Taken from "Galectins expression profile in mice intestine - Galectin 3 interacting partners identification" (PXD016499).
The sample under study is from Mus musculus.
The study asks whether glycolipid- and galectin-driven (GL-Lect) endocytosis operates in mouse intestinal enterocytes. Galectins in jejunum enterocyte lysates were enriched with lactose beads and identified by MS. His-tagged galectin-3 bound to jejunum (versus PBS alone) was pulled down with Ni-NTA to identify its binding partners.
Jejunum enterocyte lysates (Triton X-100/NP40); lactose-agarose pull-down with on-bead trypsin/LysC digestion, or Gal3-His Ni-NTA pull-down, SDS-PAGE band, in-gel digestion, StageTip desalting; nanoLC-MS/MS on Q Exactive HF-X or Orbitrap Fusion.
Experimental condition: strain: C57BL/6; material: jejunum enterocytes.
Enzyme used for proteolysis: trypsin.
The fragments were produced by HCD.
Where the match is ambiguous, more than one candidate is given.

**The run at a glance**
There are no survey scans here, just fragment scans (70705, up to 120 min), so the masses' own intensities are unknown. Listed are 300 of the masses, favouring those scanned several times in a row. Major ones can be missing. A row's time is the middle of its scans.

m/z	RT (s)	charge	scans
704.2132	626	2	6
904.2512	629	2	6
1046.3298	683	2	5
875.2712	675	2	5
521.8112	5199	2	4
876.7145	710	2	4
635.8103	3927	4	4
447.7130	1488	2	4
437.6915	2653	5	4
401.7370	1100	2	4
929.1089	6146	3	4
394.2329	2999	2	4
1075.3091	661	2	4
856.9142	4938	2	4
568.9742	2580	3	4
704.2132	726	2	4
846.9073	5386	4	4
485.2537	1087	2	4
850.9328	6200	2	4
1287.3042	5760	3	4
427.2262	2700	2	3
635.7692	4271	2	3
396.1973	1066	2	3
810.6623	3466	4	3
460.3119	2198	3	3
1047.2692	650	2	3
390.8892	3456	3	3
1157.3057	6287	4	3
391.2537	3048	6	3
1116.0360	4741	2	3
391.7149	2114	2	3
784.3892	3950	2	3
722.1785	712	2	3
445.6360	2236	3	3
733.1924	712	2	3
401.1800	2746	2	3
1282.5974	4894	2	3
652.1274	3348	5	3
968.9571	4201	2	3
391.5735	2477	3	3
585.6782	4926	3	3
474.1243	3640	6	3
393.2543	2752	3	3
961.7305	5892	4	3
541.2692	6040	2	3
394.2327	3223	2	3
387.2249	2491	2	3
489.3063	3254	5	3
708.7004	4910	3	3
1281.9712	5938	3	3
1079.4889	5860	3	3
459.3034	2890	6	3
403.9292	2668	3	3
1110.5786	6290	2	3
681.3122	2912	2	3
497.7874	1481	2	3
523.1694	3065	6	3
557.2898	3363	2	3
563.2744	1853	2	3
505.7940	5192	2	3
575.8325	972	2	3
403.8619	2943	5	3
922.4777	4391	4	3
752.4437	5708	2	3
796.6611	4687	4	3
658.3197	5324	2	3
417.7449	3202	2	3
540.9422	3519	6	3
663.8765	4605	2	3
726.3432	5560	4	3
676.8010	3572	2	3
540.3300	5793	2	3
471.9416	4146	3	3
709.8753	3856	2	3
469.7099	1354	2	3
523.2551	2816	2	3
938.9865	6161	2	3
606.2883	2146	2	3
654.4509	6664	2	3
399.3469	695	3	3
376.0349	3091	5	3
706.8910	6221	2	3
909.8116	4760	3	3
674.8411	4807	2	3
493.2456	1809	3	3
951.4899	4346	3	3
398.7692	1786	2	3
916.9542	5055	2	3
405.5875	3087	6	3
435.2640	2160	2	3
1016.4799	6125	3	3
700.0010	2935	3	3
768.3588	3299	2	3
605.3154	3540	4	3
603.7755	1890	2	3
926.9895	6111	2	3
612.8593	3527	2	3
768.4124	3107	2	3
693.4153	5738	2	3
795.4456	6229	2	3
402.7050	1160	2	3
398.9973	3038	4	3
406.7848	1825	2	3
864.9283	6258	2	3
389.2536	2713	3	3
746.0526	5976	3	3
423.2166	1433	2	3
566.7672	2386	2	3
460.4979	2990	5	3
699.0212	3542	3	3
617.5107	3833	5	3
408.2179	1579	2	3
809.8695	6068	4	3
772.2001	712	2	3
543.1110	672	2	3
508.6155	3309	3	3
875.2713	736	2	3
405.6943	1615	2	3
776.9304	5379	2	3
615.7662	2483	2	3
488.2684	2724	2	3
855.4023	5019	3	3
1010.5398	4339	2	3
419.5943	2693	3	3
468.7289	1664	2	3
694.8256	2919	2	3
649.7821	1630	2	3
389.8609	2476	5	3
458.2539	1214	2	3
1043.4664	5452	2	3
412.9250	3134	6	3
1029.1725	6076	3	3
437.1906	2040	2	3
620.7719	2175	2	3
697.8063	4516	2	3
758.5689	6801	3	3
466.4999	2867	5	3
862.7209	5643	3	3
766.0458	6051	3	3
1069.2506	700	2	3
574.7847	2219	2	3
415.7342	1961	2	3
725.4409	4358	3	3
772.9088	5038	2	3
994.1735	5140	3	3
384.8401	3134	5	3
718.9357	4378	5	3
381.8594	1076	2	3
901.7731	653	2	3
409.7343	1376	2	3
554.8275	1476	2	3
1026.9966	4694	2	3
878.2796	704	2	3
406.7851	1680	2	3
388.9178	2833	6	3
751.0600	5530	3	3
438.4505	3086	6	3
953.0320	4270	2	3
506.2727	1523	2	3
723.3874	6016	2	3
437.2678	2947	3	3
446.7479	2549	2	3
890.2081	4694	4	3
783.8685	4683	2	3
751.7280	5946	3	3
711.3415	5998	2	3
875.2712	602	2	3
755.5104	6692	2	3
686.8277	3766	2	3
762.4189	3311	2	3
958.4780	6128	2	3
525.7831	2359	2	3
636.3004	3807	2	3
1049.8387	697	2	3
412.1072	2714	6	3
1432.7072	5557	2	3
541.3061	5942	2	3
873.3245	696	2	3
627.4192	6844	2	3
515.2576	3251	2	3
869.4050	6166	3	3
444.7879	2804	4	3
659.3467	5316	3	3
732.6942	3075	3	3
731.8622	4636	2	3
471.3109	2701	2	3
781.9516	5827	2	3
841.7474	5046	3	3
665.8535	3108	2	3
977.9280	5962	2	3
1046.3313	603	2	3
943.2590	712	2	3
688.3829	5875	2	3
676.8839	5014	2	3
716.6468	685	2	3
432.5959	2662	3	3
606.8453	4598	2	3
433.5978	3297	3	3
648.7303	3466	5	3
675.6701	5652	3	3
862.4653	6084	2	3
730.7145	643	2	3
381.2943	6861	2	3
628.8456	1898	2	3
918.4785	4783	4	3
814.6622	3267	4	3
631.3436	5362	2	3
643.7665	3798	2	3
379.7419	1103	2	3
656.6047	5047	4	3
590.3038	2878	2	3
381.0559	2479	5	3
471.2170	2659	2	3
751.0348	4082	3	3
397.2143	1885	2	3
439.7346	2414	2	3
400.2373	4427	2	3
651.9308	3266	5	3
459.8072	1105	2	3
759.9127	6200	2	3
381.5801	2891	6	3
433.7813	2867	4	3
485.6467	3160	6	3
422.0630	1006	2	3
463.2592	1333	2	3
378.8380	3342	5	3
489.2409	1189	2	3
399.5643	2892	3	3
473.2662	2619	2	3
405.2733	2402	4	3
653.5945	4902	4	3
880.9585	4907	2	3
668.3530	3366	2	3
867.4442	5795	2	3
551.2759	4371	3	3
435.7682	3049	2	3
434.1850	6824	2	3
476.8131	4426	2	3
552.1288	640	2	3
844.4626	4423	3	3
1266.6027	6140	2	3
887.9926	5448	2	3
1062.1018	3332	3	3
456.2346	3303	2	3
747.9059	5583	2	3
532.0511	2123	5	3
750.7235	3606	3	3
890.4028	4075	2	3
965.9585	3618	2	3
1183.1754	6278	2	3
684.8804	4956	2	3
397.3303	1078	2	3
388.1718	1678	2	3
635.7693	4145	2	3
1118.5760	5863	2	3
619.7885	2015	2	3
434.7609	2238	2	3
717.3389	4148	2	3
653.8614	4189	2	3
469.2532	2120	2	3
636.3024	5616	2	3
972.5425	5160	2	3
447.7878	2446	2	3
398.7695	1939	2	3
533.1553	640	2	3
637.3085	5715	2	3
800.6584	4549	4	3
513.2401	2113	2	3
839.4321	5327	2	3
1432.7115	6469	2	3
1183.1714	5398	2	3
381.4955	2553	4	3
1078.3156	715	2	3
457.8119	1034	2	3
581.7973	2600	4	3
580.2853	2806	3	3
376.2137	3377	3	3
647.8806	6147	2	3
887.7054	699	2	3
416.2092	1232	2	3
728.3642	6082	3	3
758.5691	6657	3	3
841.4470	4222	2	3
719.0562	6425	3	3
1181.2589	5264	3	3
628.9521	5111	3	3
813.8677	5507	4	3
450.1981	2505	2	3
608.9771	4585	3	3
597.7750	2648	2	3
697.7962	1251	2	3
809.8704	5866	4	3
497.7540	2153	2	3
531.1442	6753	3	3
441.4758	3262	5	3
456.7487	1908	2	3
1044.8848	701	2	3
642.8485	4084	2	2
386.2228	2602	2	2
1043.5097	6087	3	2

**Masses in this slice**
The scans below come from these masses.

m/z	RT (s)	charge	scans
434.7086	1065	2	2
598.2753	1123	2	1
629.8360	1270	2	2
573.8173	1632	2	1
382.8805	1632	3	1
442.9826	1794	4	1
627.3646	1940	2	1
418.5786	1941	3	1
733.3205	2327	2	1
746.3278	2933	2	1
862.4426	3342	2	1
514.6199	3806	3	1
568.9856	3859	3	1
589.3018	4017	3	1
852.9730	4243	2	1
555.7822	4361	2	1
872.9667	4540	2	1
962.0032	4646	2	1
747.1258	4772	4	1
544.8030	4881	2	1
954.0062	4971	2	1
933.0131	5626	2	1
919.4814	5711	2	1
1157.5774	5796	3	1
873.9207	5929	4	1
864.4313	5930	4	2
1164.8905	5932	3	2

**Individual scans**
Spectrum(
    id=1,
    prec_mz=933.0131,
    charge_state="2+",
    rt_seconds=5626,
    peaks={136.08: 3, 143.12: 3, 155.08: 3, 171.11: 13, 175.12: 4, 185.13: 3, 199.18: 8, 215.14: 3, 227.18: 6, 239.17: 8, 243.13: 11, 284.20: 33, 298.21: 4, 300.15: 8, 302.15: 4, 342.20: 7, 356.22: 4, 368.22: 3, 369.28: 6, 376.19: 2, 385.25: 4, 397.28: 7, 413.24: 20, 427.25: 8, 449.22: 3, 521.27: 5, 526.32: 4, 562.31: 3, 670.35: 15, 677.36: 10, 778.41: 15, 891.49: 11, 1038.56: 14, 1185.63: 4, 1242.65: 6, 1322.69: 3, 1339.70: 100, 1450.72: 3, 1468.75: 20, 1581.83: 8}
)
Assigned peaks: 175.12 (y1), 521.27 (y5), 677.36 (y7), 778.41 (y8), 891.49 (y9), 1038.56 (y10), 1185.63 (y11), 1242.65 (y12), 1339.70 (y13), 670.35 (y13²⁺), 1468.75 (y14), 1581.83 (y15), 171.11 (b2), 284.20 (b3), 397.28 (b4), 526.32 (b5), 1450.72 (y14-H2O), 143.12 (a2), 369.28 (a4), 155.08 (internal PG), 185.13 (internal AI), 199.18 (internal II-CO), 215.14 (internal LT), 227.18 (internal II), 243.13 (internal IE), 298.21 (internal AII), 302.15 (internal PGF), 356.22 (internal IIE), 427.25 (internal AIIE), 449.22 (internal PGFF), 562.31 (internal PGFFL)
Leading candidate: VAIIEPGFFLTGVTSSAR (99%)

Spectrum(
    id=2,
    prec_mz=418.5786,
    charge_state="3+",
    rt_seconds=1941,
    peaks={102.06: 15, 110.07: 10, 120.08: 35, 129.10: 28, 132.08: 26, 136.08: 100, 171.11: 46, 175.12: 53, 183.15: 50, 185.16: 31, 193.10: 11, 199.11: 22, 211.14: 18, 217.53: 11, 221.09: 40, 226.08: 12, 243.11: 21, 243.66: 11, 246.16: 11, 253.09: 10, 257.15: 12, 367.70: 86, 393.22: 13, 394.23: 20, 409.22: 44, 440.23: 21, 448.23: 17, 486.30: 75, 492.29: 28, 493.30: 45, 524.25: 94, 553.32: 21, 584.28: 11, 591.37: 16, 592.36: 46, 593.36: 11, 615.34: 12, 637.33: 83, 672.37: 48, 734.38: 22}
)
Assigned peaks: 129.10 (y1-H2O), 185.16 (a2), 110.07 (immonium H)
Leading candidate: IVLGGTTIHNTK (60%)

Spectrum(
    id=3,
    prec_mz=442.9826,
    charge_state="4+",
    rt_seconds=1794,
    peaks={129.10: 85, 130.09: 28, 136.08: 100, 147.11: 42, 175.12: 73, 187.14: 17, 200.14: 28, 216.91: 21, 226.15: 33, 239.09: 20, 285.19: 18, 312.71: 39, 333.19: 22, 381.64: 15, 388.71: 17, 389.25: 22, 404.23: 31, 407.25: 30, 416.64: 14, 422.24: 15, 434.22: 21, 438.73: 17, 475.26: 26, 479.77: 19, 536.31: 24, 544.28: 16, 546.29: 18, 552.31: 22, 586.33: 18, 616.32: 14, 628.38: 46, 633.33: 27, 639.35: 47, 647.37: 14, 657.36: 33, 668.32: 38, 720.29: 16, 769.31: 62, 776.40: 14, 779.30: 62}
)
Assigned peaks: 175.12 (y1), 389.25 (y3), 552.31 (y4), 639.35 (y5), 776.40 (y6), 388.71 (y6²⁺), 407.25 (b3), 544.28 (y9-H2O²⁺), 438.73 (parent-NH3⁴⁺), 136.08 (immonium Y)
Leading candidate: RIHQESELHSYLTR (90%)

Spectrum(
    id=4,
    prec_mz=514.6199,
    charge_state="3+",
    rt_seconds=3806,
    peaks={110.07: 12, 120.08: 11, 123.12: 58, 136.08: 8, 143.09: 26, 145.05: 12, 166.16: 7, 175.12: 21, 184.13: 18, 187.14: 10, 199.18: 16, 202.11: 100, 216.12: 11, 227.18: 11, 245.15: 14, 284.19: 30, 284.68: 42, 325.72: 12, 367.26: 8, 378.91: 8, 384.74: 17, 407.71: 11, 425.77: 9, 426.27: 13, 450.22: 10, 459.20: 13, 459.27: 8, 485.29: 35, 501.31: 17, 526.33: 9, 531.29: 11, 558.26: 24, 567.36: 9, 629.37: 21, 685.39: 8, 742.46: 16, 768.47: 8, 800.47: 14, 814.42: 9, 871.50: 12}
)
Assigned peaks: 175.12 (y1), 501.31 (y4), 629.37 (y5), 742.46 (y6), 871.50 (y7), 459.20 (b4), 558.26 (b5), 110.07 (immonium H), 136.08 (immonium Y)
Leading candidate: HTGYVIELQNIVR (99%)

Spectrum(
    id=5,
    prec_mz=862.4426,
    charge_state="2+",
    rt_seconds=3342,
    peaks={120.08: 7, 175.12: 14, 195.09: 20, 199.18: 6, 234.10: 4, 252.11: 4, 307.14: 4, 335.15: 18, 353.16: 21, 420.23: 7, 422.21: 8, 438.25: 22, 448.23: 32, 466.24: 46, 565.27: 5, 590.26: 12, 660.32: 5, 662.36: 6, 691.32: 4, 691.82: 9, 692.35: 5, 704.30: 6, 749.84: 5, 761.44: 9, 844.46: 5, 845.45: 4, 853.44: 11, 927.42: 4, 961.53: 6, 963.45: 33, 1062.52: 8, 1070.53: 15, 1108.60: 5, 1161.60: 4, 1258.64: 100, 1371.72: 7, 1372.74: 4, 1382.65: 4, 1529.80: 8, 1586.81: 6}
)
Assigned peaks: 175.12 (y1), 565.27 (y4), 963.45 (y8), 1062.52 (y9), 1161.60 (y10), 1258.64 (y11), 1371.72 (y12), 1529.80 (y14), 1586.81 (y15), 195.09 (b2), 252.11 (b3), 353.16 (b4), 466.24 (b5), 662.36 (b7), 761.44 (b8), 234.10 (b3-H2O), 335.15 (b4-H2O), 448.23 (b5-H2O), 438.25 (a5), 853.44 (parent-H2O²⁺), 120.08 (immonium F)
Leading candidate: HGGTIPVVPTAEFQDR (99%)

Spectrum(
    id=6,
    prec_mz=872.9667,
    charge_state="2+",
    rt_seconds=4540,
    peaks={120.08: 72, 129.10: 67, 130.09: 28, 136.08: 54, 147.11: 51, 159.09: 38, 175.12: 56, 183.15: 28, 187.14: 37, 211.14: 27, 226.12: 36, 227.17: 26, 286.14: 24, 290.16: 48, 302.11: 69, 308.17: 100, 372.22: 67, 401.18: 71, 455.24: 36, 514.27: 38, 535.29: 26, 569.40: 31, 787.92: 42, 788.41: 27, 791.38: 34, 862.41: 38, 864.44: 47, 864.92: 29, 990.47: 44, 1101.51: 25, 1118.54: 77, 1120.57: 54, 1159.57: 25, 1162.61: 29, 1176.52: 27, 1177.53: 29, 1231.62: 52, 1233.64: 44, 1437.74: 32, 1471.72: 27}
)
Assigned peaks: 147.11 (y1), 569.40 (y5), 1437.74 (y12), 787.92 (y13²⁺), 308.17 (b3), 455.24 (b4), 1176.52 (b10), 129.10 (y1-H2O), 130.09 (y1-NH3), 290.16 (b3-H2O), 864.44 (parent-NH3²⁺), 120.08 (immonium F), 136.08 (immonium Y), 1177.53 (b10 isotope)
Leading candidate: GIHFQDYDISPLLVK (90%)

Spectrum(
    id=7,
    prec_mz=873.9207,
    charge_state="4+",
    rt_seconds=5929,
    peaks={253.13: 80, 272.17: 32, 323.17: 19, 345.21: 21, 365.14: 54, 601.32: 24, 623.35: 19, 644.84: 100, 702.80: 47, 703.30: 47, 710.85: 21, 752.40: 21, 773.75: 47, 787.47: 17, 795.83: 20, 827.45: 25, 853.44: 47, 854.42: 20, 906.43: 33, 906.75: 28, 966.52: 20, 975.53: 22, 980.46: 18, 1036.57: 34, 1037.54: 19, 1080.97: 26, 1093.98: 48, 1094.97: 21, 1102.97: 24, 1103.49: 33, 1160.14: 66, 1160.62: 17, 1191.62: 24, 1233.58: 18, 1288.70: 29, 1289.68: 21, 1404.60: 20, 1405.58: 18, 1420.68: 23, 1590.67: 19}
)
Assigned peaks: 253.13 (y2), 623.35 (y5), 752.40 (y6), 853.44 (y7), 966.52 (y8), 1191.62 (y10), 644.84 (y11²⁺), 365.14 (b3), 1404.60 (b12), 1590.67 (b13), 323.17 (internal PPQ)
Leading candidate: SNYVSLLPDVYDWPESSLTPPQITEEKLPH with a potassium ion in place of a proton (+37.956 Da); the site is not settled (40%)

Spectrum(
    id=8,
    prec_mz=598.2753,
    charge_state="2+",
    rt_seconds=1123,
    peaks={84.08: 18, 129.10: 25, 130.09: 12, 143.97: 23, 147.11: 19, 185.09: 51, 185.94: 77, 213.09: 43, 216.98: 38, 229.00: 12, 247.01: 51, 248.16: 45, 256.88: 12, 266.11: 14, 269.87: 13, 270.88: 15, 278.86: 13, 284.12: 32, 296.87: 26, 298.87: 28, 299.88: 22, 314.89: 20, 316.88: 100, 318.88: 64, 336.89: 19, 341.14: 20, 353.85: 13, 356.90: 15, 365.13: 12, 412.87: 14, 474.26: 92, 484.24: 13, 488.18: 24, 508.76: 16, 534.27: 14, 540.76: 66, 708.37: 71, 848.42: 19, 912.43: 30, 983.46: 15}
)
Assigned peaks: 147.11 (y1), 248.16 (y2), 474.26 (y4), 708.37 (y6), 912.43 (y8), 983.46 (y9), 540.76 (y10²⁺), 213.09 (b2), 284.12 (b3), 341.14 (b4), 488.18 (b5), 129.10 (y1-H2O), 130.09 (y1-NH3), 508.76 (y10-CH4SO²⁺), 266.11 (b3-H2O), 185.09 (a2), 84.08 (immonium K-NH3)
Leading candidate: DPAGM(ox)PHPETK (99%)

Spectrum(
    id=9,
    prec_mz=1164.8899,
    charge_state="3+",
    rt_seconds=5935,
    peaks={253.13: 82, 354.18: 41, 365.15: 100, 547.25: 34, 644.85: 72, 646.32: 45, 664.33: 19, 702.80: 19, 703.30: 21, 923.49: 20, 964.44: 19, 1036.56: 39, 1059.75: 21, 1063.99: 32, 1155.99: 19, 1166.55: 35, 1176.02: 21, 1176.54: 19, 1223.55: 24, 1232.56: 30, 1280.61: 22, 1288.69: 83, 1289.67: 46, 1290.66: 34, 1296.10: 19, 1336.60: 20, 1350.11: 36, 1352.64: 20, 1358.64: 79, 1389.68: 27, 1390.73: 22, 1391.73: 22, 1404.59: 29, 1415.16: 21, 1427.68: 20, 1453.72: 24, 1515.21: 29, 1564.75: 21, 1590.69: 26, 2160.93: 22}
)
Assigned peaks: 253.13 (y2), 1288.69 (y11), 644.85 (y11²⁺), 1358.64 (y23²⁺), 1415.16 (y24²⁺), 1515.21 (y26²⁺), 1564.75 (y27²⁺), 365.15 (b3), 664.33 (b6), 1404.59 (b12), 1590.69 (b13), 1350.11 (y23-NH3²⁺), 646.32 (b6-H2O)
Leading candidate: SNYVSLLPDVYDWPESSLTPPQITEEKLPH, carrying a calcium ion in place of two protons (+37.947 Da) at an undetermined site (40%)

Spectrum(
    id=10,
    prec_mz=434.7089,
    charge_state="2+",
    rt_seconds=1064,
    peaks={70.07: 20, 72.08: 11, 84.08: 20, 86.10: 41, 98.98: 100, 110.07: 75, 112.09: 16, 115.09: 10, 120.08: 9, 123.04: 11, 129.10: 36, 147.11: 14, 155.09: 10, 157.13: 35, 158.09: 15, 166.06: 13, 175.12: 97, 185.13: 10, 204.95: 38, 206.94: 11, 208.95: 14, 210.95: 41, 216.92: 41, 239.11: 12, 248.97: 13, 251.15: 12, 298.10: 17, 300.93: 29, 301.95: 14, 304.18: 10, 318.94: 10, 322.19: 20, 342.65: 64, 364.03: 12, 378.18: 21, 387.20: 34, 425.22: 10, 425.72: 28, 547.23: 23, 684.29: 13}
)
Assigned peaks: 175.12 (y1), 387.20 (y3), 547.23 (y4), 684.29 (y5), 342.65 (y5²⁺), 185.13 (b2), 322.19 (b3), 158.09 (y1-NH3), 304.18 (b3-H2O), 157.13 (a2), 251.15 (internal LH), 298.10 (internal HC(cam)), 70.07 (immonium P), 86.10 (immonium L/I), 110.07 (immonium H), 112.09 (immonium R-NH3)
Leading candidate: ALHC(cam)PDR (90%)

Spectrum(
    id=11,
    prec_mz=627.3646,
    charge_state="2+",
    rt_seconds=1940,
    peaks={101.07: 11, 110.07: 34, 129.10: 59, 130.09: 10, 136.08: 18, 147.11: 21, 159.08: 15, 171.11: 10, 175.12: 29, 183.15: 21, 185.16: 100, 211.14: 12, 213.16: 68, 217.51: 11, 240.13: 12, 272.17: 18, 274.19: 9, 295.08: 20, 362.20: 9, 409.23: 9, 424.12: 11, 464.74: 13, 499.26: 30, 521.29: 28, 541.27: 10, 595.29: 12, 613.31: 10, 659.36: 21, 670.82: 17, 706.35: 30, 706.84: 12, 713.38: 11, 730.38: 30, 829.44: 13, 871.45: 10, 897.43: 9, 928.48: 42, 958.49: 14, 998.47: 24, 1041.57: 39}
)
Assigned peaks: 147.11 (y1), 362.20 (y3), 499.26 (y4), 928.48 (y9), 464.74 (y9²⁺), 1041.57 (y10), 521.29 (y10²⁺), 213.16 (b2), 129.10 (y1-H2O), 130.09 (y1-NH3), 185.16 (a2), 159.08 (internal GT), 171.11 (internal LG), 110.07 (immonium H)
Leading candidate: IVLGGTTIHNTK (99%)

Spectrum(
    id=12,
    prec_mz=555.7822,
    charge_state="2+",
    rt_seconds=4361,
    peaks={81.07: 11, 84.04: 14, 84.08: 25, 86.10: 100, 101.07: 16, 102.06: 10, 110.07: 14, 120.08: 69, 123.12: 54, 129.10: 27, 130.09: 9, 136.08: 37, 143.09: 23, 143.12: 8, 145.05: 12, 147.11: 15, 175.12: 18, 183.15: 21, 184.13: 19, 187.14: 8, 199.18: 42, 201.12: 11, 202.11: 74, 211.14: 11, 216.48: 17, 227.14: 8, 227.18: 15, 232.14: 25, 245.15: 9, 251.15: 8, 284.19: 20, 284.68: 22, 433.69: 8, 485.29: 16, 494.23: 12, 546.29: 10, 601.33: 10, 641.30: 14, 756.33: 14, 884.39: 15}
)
Assigned peaks: -
Leading candidate: no confident match

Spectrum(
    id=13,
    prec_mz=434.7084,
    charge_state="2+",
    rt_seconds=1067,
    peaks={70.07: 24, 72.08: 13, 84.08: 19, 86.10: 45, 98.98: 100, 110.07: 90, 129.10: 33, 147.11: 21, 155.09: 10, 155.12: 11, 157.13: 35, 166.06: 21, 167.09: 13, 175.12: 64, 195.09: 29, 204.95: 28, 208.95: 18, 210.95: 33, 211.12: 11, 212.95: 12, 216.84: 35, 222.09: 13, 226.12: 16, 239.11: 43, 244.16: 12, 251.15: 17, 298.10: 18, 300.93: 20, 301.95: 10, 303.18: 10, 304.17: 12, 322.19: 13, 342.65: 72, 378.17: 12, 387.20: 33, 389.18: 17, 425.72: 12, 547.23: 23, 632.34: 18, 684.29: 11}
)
Same precursor as scan 10 and at about the same time. The peaks in common include scan 10's b3, y1, y3, y4, y5 and y5²⁺.
Assigned peaks: 175.12 (y1), 387.20 (y3), 547.23 (y4), 684.29 (y5), 342.65 (y5²⁺), 322.19 (b3), 304.17 (b3-H2O), 157.13 (a2), 251.15 (internal LH), 298.10 (internal HC(cam)), 70.07 (immonium P), 86.10 (immonium L/I), 110.07 (immonium H)
Leading candidate: ALHC(cam)PDR (85%)

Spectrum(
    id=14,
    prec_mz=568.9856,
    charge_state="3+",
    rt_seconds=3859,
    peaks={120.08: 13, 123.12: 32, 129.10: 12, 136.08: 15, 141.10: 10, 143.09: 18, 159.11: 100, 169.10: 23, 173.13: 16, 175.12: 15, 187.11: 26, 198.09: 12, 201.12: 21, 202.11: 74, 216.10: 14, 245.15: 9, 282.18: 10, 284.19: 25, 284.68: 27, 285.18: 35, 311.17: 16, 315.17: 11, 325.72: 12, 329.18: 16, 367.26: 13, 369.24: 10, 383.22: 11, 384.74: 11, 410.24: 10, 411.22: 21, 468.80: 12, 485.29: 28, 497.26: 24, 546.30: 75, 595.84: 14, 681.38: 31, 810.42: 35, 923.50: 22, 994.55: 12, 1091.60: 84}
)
Assigned peaks: 175.12 (y1), 497.26 (y4), 681.38 (y6), 810.42 (y7), 923.50 (y8), 994.55 (y9), 1091.60 (y10), 546.30 (y10²⁺), 595.84 (y11²⁺), 187.11 (b2), 315.17 (b3), 169.10 (b2-H2O), 159.11 (a2), 173.13 (internal SI-CO), 198.09 (internal QS-H2O), 201.12 (internal SI), 216.10 (internal QS), 282.18 (internal PAL), 311.17 (internal QSI-H2O), 329.18 (internal QSI), 411.22 (internal PALE)
Leading candidate: SVQSIVPALEIANAHR (99%)

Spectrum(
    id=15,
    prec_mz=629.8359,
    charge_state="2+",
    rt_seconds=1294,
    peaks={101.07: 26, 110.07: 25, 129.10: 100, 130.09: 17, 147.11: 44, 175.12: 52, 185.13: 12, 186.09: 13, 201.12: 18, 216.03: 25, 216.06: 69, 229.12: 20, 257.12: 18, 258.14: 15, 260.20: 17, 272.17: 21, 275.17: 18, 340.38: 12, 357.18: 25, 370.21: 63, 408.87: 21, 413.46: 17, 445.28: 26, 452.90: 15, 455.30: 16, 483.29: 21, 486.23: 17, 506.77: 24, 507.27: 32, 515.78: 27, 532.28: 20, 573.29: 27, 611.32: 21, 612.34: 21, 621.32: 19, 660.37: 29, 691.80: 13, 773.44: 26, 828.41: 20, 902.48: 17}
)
Assigned peaks: 147.11 (y1), 275.17 (y2), 532.28 (y4), 660.37 (y5), 773.44 (y6), 902.48 (y7), 515.78 (y8²⁺), 573.29 (y9²⁺), 229.12 (b2), 357.18 (b3), 129.10 (y1-H2O), 130.09 (y1-NH3), 258.14 (y2-NH3), 506.77 (y8-H2O²⁺), 507.27 (y8-NH3²⁺), 201.12 (a2), 621.32 (parent-NH3²⁺), 101.07 (immonium Q)
Leading candidate: LDQELKEQQK (99%)

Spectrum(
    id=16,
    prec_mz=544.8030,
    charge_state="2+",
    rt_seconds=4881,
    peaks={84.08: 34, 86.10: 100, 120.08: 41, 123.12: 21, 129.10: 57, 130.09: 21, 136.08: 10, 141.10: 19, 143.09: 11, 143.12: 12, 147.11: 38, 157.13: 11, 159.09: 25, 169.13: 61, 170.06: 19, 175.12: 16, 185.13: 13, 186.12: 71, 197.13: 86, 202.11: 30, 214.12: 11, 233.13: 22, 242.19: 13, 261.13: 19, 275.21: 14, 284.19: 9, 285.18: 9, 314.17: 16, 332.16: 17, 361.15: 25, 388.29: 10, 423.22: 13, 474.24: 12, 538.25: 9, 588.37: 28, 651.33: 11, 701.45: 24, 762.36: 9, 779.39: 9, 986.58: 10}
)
Assigned peaks: 147.11 (y1), 423.22 (y3), 538.25 (y4), 651.33 (y5), 779.39 (y6), 197.13 (b2), 129.10 (y1-H2O), 130.09 (y1-NH3), 762.36 (y6-NH3), 169.13 (a2), 84.08 (immonium K-NH3), 86.10 (immonium L/I), 120.08 (immonium F)
Leading candidate: (+26)-LGIQLDFEK (85%)

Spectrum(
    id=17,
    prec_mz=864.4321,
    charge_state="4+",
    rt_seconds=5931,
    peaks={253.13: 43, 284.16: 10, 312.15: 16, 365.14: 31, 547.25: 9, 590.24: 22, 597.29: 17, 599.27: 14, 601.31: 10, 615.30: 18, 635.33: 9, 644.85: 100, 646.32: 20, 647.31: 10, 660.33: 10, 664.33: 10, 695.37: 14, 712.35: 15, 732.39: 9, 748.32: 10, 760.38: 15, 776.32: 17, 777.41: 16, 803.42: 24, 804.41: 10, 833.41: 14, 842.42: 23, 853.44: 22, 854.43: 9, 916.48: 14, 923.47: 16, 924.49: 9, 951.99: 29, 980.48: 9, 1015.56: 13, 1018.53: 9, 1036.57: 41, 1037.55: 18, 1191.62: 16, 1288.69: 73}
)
Assigned peaks: 253.13 (y2), 853.44 (y7), 1191.62 (y10), 1288.69 (y11), 644.85 (y11²⁺), 695.37 (y12²⁺), 951.99 (y17²⁺), 365.14 (b3), 664.33 (b6), 777.41 (b7), 646.32 (b6-H2O), 647.31 (b6-NH3), 760.38 (b7-NH3), 312.15 (internal PDV), 590.24 (internal PDVYD), 615.30 (internal PESSLT), 776.32 (internal PDVYDW)
Leading candidate: SNYVSLLPDVYDWPESSLTPPQITEEKLPH (90%)

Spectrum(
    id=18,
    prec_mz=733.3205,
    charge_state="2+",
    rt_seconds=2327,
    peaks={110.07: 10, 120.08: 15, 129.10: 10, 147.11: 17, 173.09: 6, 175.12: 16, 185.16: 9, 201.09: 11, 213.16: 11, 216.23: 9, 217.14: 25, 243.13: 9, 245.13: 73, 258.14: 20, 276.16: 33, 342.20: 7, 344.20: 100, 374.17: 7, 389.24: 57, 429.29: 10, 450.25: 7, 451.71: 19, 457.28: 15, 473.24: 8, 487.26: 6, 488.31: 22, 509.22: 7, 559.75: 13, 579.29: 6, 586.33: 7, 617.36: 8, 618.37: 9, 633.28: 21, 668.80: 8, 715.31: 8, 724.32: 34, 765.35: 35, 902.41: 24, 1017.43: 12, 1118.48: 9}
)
Assigned peaks: 175.12 (y1), 450.25 (y4), 579.29 (y5), 765.35 (y7), 902.41 (y8), 451.71 (y8²⁺), 1017.43 (y9), 509.22 (y9²⁺), 1118.48 (y10), 559.75 (y10²⁺), 633.28 (y11²⁺), 668.80 (y12²⁺), 201.09 (b2), 374.17 (y7-H2O²⁺), 173.09 (a2), 724.32 (parent-H2O²⁺), 110.07 (immonium H), 120.08 (immonium F)
Leading candidate: EAFTDHGEEFAGR (99%)

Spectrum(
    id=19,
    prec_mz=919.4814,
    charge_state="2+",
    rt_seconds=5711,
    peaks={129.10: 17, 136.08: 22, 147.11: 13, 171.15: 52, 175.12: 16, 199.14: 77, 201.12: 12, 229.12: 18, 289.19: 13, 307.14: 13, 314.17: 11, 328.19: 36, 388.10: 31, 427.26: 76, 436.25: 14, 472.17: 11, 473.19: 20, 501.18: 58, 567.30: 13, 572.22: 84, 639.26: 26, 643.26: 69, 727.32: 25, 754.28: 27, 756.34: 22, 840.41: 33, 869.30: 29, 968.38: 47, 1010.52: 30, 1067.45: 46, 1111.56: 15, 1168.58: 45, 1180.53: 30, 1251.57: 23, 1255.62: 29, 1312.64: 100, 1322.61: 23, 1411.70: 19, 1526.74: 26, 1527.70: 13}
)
Assigned peaks: 147.11 (y1), 289.19 (y3), 436.25 (y4), 567.30 (y5), 727.32 (y6), 840.41 (y7), 1010.52 (y9), 1111.56 (y10), 1168.58 (y11), 1255.62 (y12), 1312.64 (y13), 1411.70 (y14), 1526.74 (y15), 199.14 (b2), 427.26 (b4), 129.10 (y1-H2O), 201.12 (y2-NH3), 171.15 (a2), 229.12 (internal LD), 328.19 (internal VLD)
Leading candidate: VVLDVGSGTGILC(cam)MFAAK (99%)

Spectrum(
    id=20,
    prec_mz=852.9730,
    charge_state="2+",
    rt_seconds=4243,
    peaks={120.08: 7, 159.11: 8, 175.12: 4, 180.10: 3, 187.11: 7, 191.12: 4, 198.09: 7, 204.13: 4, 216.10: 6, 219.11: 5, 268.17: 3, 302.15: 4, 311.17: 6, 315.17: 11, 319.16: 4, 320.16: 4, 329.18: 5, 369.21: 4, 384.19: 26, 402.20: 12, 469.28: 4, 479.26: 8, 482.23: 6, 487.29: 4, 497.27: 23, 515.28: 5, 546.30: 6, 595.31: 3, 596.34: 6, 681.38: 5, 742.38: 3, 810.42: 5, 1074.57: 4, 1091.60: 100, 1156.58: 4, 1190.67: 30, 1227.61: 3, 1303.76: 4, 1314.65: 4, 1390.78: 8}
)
The same neutral mass as scan 14, in a different charge state, but 6 min later. The peaks in common include that scan's b2, b3, y1, y6, y7, y10 and y10²⁺.
Assigned peaks: 175.12 (y1), 681.38 (y6), 810.42 (y7), 1091.60 (y10), 546.30 (y10²⁺), 1190.67 (y11), 1303.76 (y12), 1390.78 (y13), 187.11 (b2), 315.17 (b3), 402.20 (b4), 515.28 (b5), 1074.57 (y10-NH3), 384.19 (b4-H2O), 497.27 (b5-H2O), 596.34 (b6-H2O), 159.11 (a2), 487.29 (a5), 198.09 (internal QS-H2O), 216.10 (internal QS), 268.17 (internal VPA), 311.17 (internal QSI-H2O), 329.18 (internal QSI)
Leading candidate: SVQSIVPALEIANAHR (99%)

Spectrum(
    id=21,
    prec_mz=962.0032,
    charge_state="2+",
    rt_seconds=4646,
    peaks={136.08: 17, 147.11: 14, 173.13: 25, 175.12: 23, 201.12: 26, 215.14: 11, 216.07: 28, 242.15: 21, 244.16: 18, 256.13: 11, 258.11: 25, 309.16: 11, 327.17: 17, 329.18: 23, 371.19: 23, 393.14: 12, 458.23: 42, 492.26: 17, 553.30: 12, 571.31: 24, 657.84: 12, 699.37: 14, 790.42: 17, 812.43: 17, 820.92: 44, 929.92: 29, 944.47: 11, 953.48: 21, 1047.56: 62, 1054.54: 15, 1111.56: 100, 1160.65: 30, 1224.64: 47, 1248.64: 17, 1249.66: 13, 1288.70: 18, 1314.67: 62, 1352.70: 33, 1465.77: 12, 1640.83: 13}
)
Assigned peaks: 175.12 (y1), 492.26 (y4), 790.42 (y7), 953.48 (y8), 1054.54 (y9), 1111.56 (y10), 1224.64 (y11), 1352.70 (y12), 1465.77 (y13), 201.12 (b2), 329.18 (b3), 458.23 (b4), 571.31 (b5), 699.37 (b6), 1047.56 (y10-CH4SO), 1160.65 (y11-CH4SO), 1288.70 (y12-CH4SO), 553.30 (b5-H2O), 173.13 (a2), 242.15 (internal LQ), 258.11 (internal QE), 371.19 (internal LQE), 136.08 (immonium Y)
Leading candidate: SLQELQIGTYANIAM(ox)VR (99%)

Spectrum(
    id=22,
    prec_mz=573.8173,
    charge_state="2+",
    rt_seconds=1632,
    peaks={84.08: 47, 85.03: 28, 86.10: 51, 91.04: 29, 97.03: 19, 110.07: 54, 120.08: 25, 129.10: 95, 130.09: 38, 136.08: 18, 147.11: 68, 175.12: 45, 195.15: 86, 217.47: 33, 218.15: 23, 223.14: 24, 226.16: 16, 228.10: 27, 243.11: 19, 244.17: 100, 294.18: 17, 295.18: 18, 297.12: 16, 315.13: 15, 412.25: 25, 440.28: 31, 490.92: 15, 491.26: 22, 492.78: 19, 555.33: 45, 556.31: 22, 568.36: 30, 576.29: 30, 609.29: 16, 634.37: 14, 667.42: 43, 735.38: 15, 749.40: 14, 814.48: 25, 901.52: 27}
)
Assigned peaks: 147.11 (y1), 218.15 (y2), 412.25 (y4), 568.36 (y5), 667.42 (y6), 814.48 (y7), 901.52 (y8), 735.38 (b7), 129.10 (y1-H2O), 130.09 (y1-NH3), 492.78 (y9-H2O²⁺), 228.10 (b3-H2O), 315.13 (b4-H2O), 84.08 (immonium K-NH3), 120.08 (immonium F)
Leading candidate: GSTSFVRPPAK (99%)

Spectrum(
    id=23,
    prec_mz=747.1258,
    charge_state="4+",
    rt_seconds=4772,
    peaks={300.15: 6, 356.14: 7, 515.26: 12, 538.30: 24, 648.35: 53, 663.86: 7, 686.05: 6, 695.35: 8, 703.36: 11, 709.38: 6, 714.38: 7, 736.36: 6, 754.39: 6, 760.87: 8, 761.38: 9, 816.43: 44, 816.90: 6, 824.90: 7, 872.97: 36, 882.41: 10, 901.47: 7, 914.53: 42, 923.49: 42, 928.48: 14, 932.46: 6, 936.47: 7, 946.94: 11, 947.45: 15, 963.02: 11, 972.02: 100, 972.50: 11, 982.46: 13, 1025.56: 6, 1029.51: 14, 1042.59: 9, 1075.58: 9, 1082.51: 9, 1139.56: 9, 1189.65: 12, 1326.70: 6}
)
Assigned peaks: 1075.58 (y8), 538.30 (y8²⁺), 703.36 (y11²⁺), 760.87 (y12²⁺), 824.90 (y13²⁺), 882.41 (y14²⁺), 946.94 (y15²⁺), 982.46 (y16²⁺), 1082.51 (y18²⁺), 709.38 (b7), 761.38 (y12²⁺ isotope), 947.45 (y15²⁺ isotope)
Leading candidate: LGIDNPVLSLAEDQDQSDPWNLHRPR (90%)
Looks chimeric with: ADLPTLGFTHFQPAQLTTVGK (3+), giving 300.15 (b3), 914.53 (y9), 1042.59 (y10), 1189.65 (y11)

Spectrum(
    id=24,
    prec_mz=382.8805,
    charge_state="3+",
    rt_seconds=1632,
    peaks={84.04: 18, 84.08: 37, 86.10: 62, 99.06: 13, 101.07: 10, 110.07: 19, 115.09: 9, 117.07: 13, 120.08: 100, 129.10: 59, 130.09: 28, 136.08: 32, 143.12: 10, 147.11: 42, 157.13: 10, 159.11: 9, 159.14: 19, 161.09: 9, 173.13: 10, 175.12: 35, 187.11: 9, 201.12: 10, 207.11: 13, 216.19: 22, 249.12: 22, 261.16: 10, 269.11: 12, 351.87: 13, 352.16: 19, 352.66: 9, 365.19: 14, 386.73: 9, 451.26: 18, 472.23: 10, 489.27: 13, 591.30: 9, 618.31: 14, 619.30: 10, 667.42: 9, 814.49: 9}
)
The same neutral mass as scan 22, in a different charge state and at about the same time. The peaks in common include scan 22's y1, y6 and y7.
Assigned peaks: 147.11 (y1), 667.42 (y6), 814.49 (y7), 451.26 (y8²⁺), 129.10 (y1-H2O), 130.09 (y1-NH3), 201.12 (y2-NH3), 117.07 (a2), 84.08 (immonium K-NH3), 120.08 (immonium F)
Leading candidate: GSTSFVRPPAK (90%)

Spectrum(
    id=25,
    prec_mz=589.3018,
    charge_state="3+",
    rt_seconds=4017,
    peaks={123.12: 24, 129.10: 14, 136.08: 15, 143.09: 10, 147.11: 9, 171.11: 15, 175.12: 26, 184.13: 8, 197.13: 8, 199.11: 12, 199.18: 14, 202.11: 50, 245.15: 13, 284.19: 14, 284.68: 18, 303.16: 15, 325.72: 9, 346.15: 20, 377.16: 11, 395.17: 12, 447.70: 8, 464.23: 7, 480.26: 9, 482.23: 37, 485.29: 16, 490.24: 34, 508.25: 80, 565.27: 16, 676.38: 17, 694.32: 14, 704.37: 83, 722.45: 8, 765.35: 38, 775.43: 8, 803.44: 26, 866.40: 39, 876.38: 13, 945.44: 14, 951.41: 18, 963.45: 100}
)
Relative to scan 5, this peptide measures about 42.01 Da heavier. Recurring here: that scan's y1, y4 and y8. Moved by the same mass: scan 5's b4 to 395.17, b5 to 508.25, b7 to 704.37, b8 to 803.44.
Assigned peaks: 175.12 (y1), 565.27 (y4), 694.32 (y5), 765.35 (y6), 866.40 (y7), 963.45 (y8), 482.23 (y8²⁺), 395.17 (b4), 508.25 (b5), 303.16 (b6²⁺), 704.37 (b7), 803.44 (b8), 945.44 (y8-H2O), 377.16 (b4-H2O), 490.24 (b5-H2O), 480.26 (a5), 676.38 (a7), 171.11 (internal PT-CO), 197.13 (internal PV), 199.11 (internal PT)
Leading candidate: (ac)-HGGTIPVVPTAEFQDR (80%)

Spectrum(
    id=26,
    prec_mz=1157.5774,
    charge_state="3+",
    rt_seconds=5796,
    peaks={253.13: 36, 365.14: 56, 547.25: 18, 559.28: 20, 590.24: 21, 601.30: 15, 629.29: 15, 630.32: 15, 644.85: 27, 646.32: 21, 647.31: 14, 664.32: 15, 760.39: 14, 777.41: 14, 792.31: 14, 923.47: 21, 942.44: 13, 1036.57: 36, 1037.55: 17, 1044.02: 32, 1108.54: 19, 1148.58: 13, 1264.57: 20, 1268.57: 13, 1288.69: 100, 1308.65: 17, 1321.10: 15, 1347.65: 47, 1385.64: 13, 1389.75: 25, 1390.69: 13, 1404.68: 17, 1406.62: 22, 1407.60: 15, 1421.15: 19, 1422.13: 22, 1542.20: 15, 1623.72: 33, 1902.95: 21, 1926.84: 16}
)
Assigned peaks: 253.13 (y2), 1288.69 (y11), 644.85 (y11²⁺), 1389.75 (y12), 1902.95 (y17), 1347.65 (y23²⁺), 365.14 (b3), 664.32 (b6), 777.41 (b7), 1044.02 (y18-H2O²⁺), 646.32 (b6-H2O), 647.31 (b6-NH3), 760.39 (b7-NH3), 590.24 (internal PDVYD), 792.31 (internal PDVYDW(ox))
Leading candidate: SNYVSLLPDVYDW(ox)PESSLTPPQITEEKLPH (30%)

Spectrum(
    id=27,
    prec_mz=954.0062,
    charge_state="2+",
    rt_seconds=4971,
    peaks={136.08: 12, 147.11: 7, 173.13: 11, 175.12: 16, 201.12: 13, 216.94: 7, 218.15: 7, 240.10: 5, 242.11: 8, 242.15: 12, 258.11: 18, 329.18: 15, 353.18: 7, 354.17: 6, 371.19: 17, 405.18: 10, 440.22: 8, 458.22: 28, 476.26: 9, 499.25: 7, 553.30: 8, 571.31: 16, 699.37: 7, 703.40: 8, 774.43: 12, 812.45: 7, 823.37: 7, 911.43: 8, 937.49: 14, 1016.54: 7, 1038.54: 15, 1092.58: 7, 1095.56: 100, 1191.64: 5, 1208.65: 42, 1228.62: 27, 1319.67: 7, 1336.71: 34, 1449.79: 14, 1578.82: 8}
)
Relative to scan 21, the neutral mass is about 15.99 Da lighter. Shared peaks include scan 21's b2, b3, b4, b5, b6 and y1. Moved by the same mass: that scan's y4 to 476.26, y7 to 774.43, y8 to 937.49, y9 to 1038.54, y10 to 1095.56.
Assigned peaks: 175.12 (y1), 476.26 (y4), 774.43 (y7), 937.49 (y8), 1038.54 (y9), 1095.56 (y10), 1208.65 (y11), 1336.71 (y12), 1449.79 (y13), 1578.82 (y14), 201.12 (b2), 329.18 (b3), 458.22 (b4), 571.31 (b5), 699.37 (b6), 812.45 (b7), 1319.67 (y12-NH3), 440.22 (b4-H2O), 553.30 (b5-H2O), 173.13 (a2), 240.10 (internal QE-H2O), 242.15 (internal LQ), 258.11 (internal QE), 353.18 (internal LQE-H2O), 371.19 (internal LQE), 499.25 (internal QELQ), 136.08 (immonium Y)
Leading candidate: SLQELQIGTYANIAMVR (99%)

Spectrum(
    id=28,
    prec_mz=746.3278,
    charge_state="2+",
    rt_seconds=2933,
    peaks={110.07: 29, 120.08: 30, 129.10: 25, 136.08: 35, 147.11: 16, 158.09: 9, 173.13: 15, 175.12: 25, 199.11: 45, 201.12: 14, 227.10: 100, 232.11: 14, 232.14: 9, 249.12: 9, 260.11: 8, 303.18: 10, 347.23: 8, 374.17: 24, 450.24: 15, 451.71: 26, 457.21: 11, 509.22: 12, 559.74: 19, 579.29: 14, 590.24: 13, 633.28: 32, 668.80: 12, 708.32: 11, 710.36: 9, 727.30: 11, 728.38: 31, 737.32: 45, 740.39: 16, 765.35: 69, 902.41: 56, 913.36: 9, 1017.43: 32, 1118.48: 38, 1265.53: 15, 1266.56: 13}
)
Relative to scan 18, this peptide measures about 26.01 Da heavier. Recurring here: scan 18's y8, y8²⁺, y9, y9²⁺, y10, y10²⁺, y11²⁺ and y12²⁺. Moved by the same mass: that scan's b2 to 227.10.
Assigned peaks: 175.12 (y1), 232.14 (y2), 303.18 (y3), 450.24 (y4), 579.29 (y5), 708.32 (y6), 765.35 (y7), 902.41 (y8), 451.71 (y8²⁺), 1017.43 (y9), 509.22 (y9²⁺), 1118.48 (y10), 559.74 (y10²⁺), 633.28 (y11²⁺), 668.80 (y12²⁺), 227.10 (b2), 374.17 (b3), 590.24 (b5), 727.30 (b6), 913.36 (b8), 158.09 (y1-NH3), 457.21 (b4-H2O), 199.11 (a2), 737.32 (parent-H2O²⁺), 249.12 (internal FT), 110.07 (immonium H), 120.08 (immonium F)
Leading candidate: (+26)-EAFTDHGEEFAGR (90%)

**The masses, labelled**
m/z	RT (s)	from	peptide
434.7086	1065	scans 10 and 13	ALHC(cam)PDR
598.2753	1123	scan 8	DPAGM(ox)PHPETK
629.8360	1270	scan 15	LDQELKEQQK
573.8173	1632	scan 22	GSTSFVRPPAK
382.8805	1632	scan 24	GSTSFVRPPAK
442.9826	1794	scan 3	RIHQESELHSYLTR
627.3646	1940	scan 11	IVLGGTTIHNTK
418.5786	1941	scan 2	IVLGGTTIHNTK (uncertain)
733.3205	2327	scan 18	EAFTDHGEEFAGR
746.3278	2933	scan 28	(+26)-EAFTDHGEEFAGR
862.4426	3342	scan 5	HGGTIPVVPTAEFQDR
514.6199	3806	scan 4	HTGYVIELQNIVR
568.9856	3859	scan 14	SVQSIVPALEIANAHR
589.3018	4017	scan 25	(ac)-HGGTIPVVPTAEFQDR (uncertain)
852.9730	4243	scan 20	SVQSIVPALEIANAHR
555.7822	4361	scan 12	not assigned
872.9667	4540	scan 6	GIHFQDYDISPLLVK
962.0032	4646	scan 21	SLQELQIGTYANIAM(ox)VR
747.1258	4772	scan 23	LGIDNPVLSLAEDQDQSDPWNLHRPR
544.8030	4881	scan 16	(+26)-LGIQLDFEK
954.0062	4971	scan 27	SLQELQIGTYANIAMVR
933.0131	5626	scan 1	VAIIEPGFFLTGVTSSAR
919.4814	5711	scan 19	VVLDVGSGTGILC(cam)MFAAK
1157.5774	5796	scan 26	SNYVSLLPDVYDW(ox)PESSLTPPQITEEKLPH (only a guess)
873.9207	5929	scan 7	SNYVSLLPDVYDWPESSLTPPQITEEKLPH + a potassium ion in place of a proton (+37.956 Da) (site open) (only a guess)
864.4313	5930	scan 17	SNYVSLLPDVYDWPESSLTPPQITEEKLPH
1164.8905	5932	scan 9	SNYVSLLPDVYDWPESSLTPPQITEEKLPH and a calcium ion in place of two protons (+37.947 Da), position not fixed by the fragments (only a guess)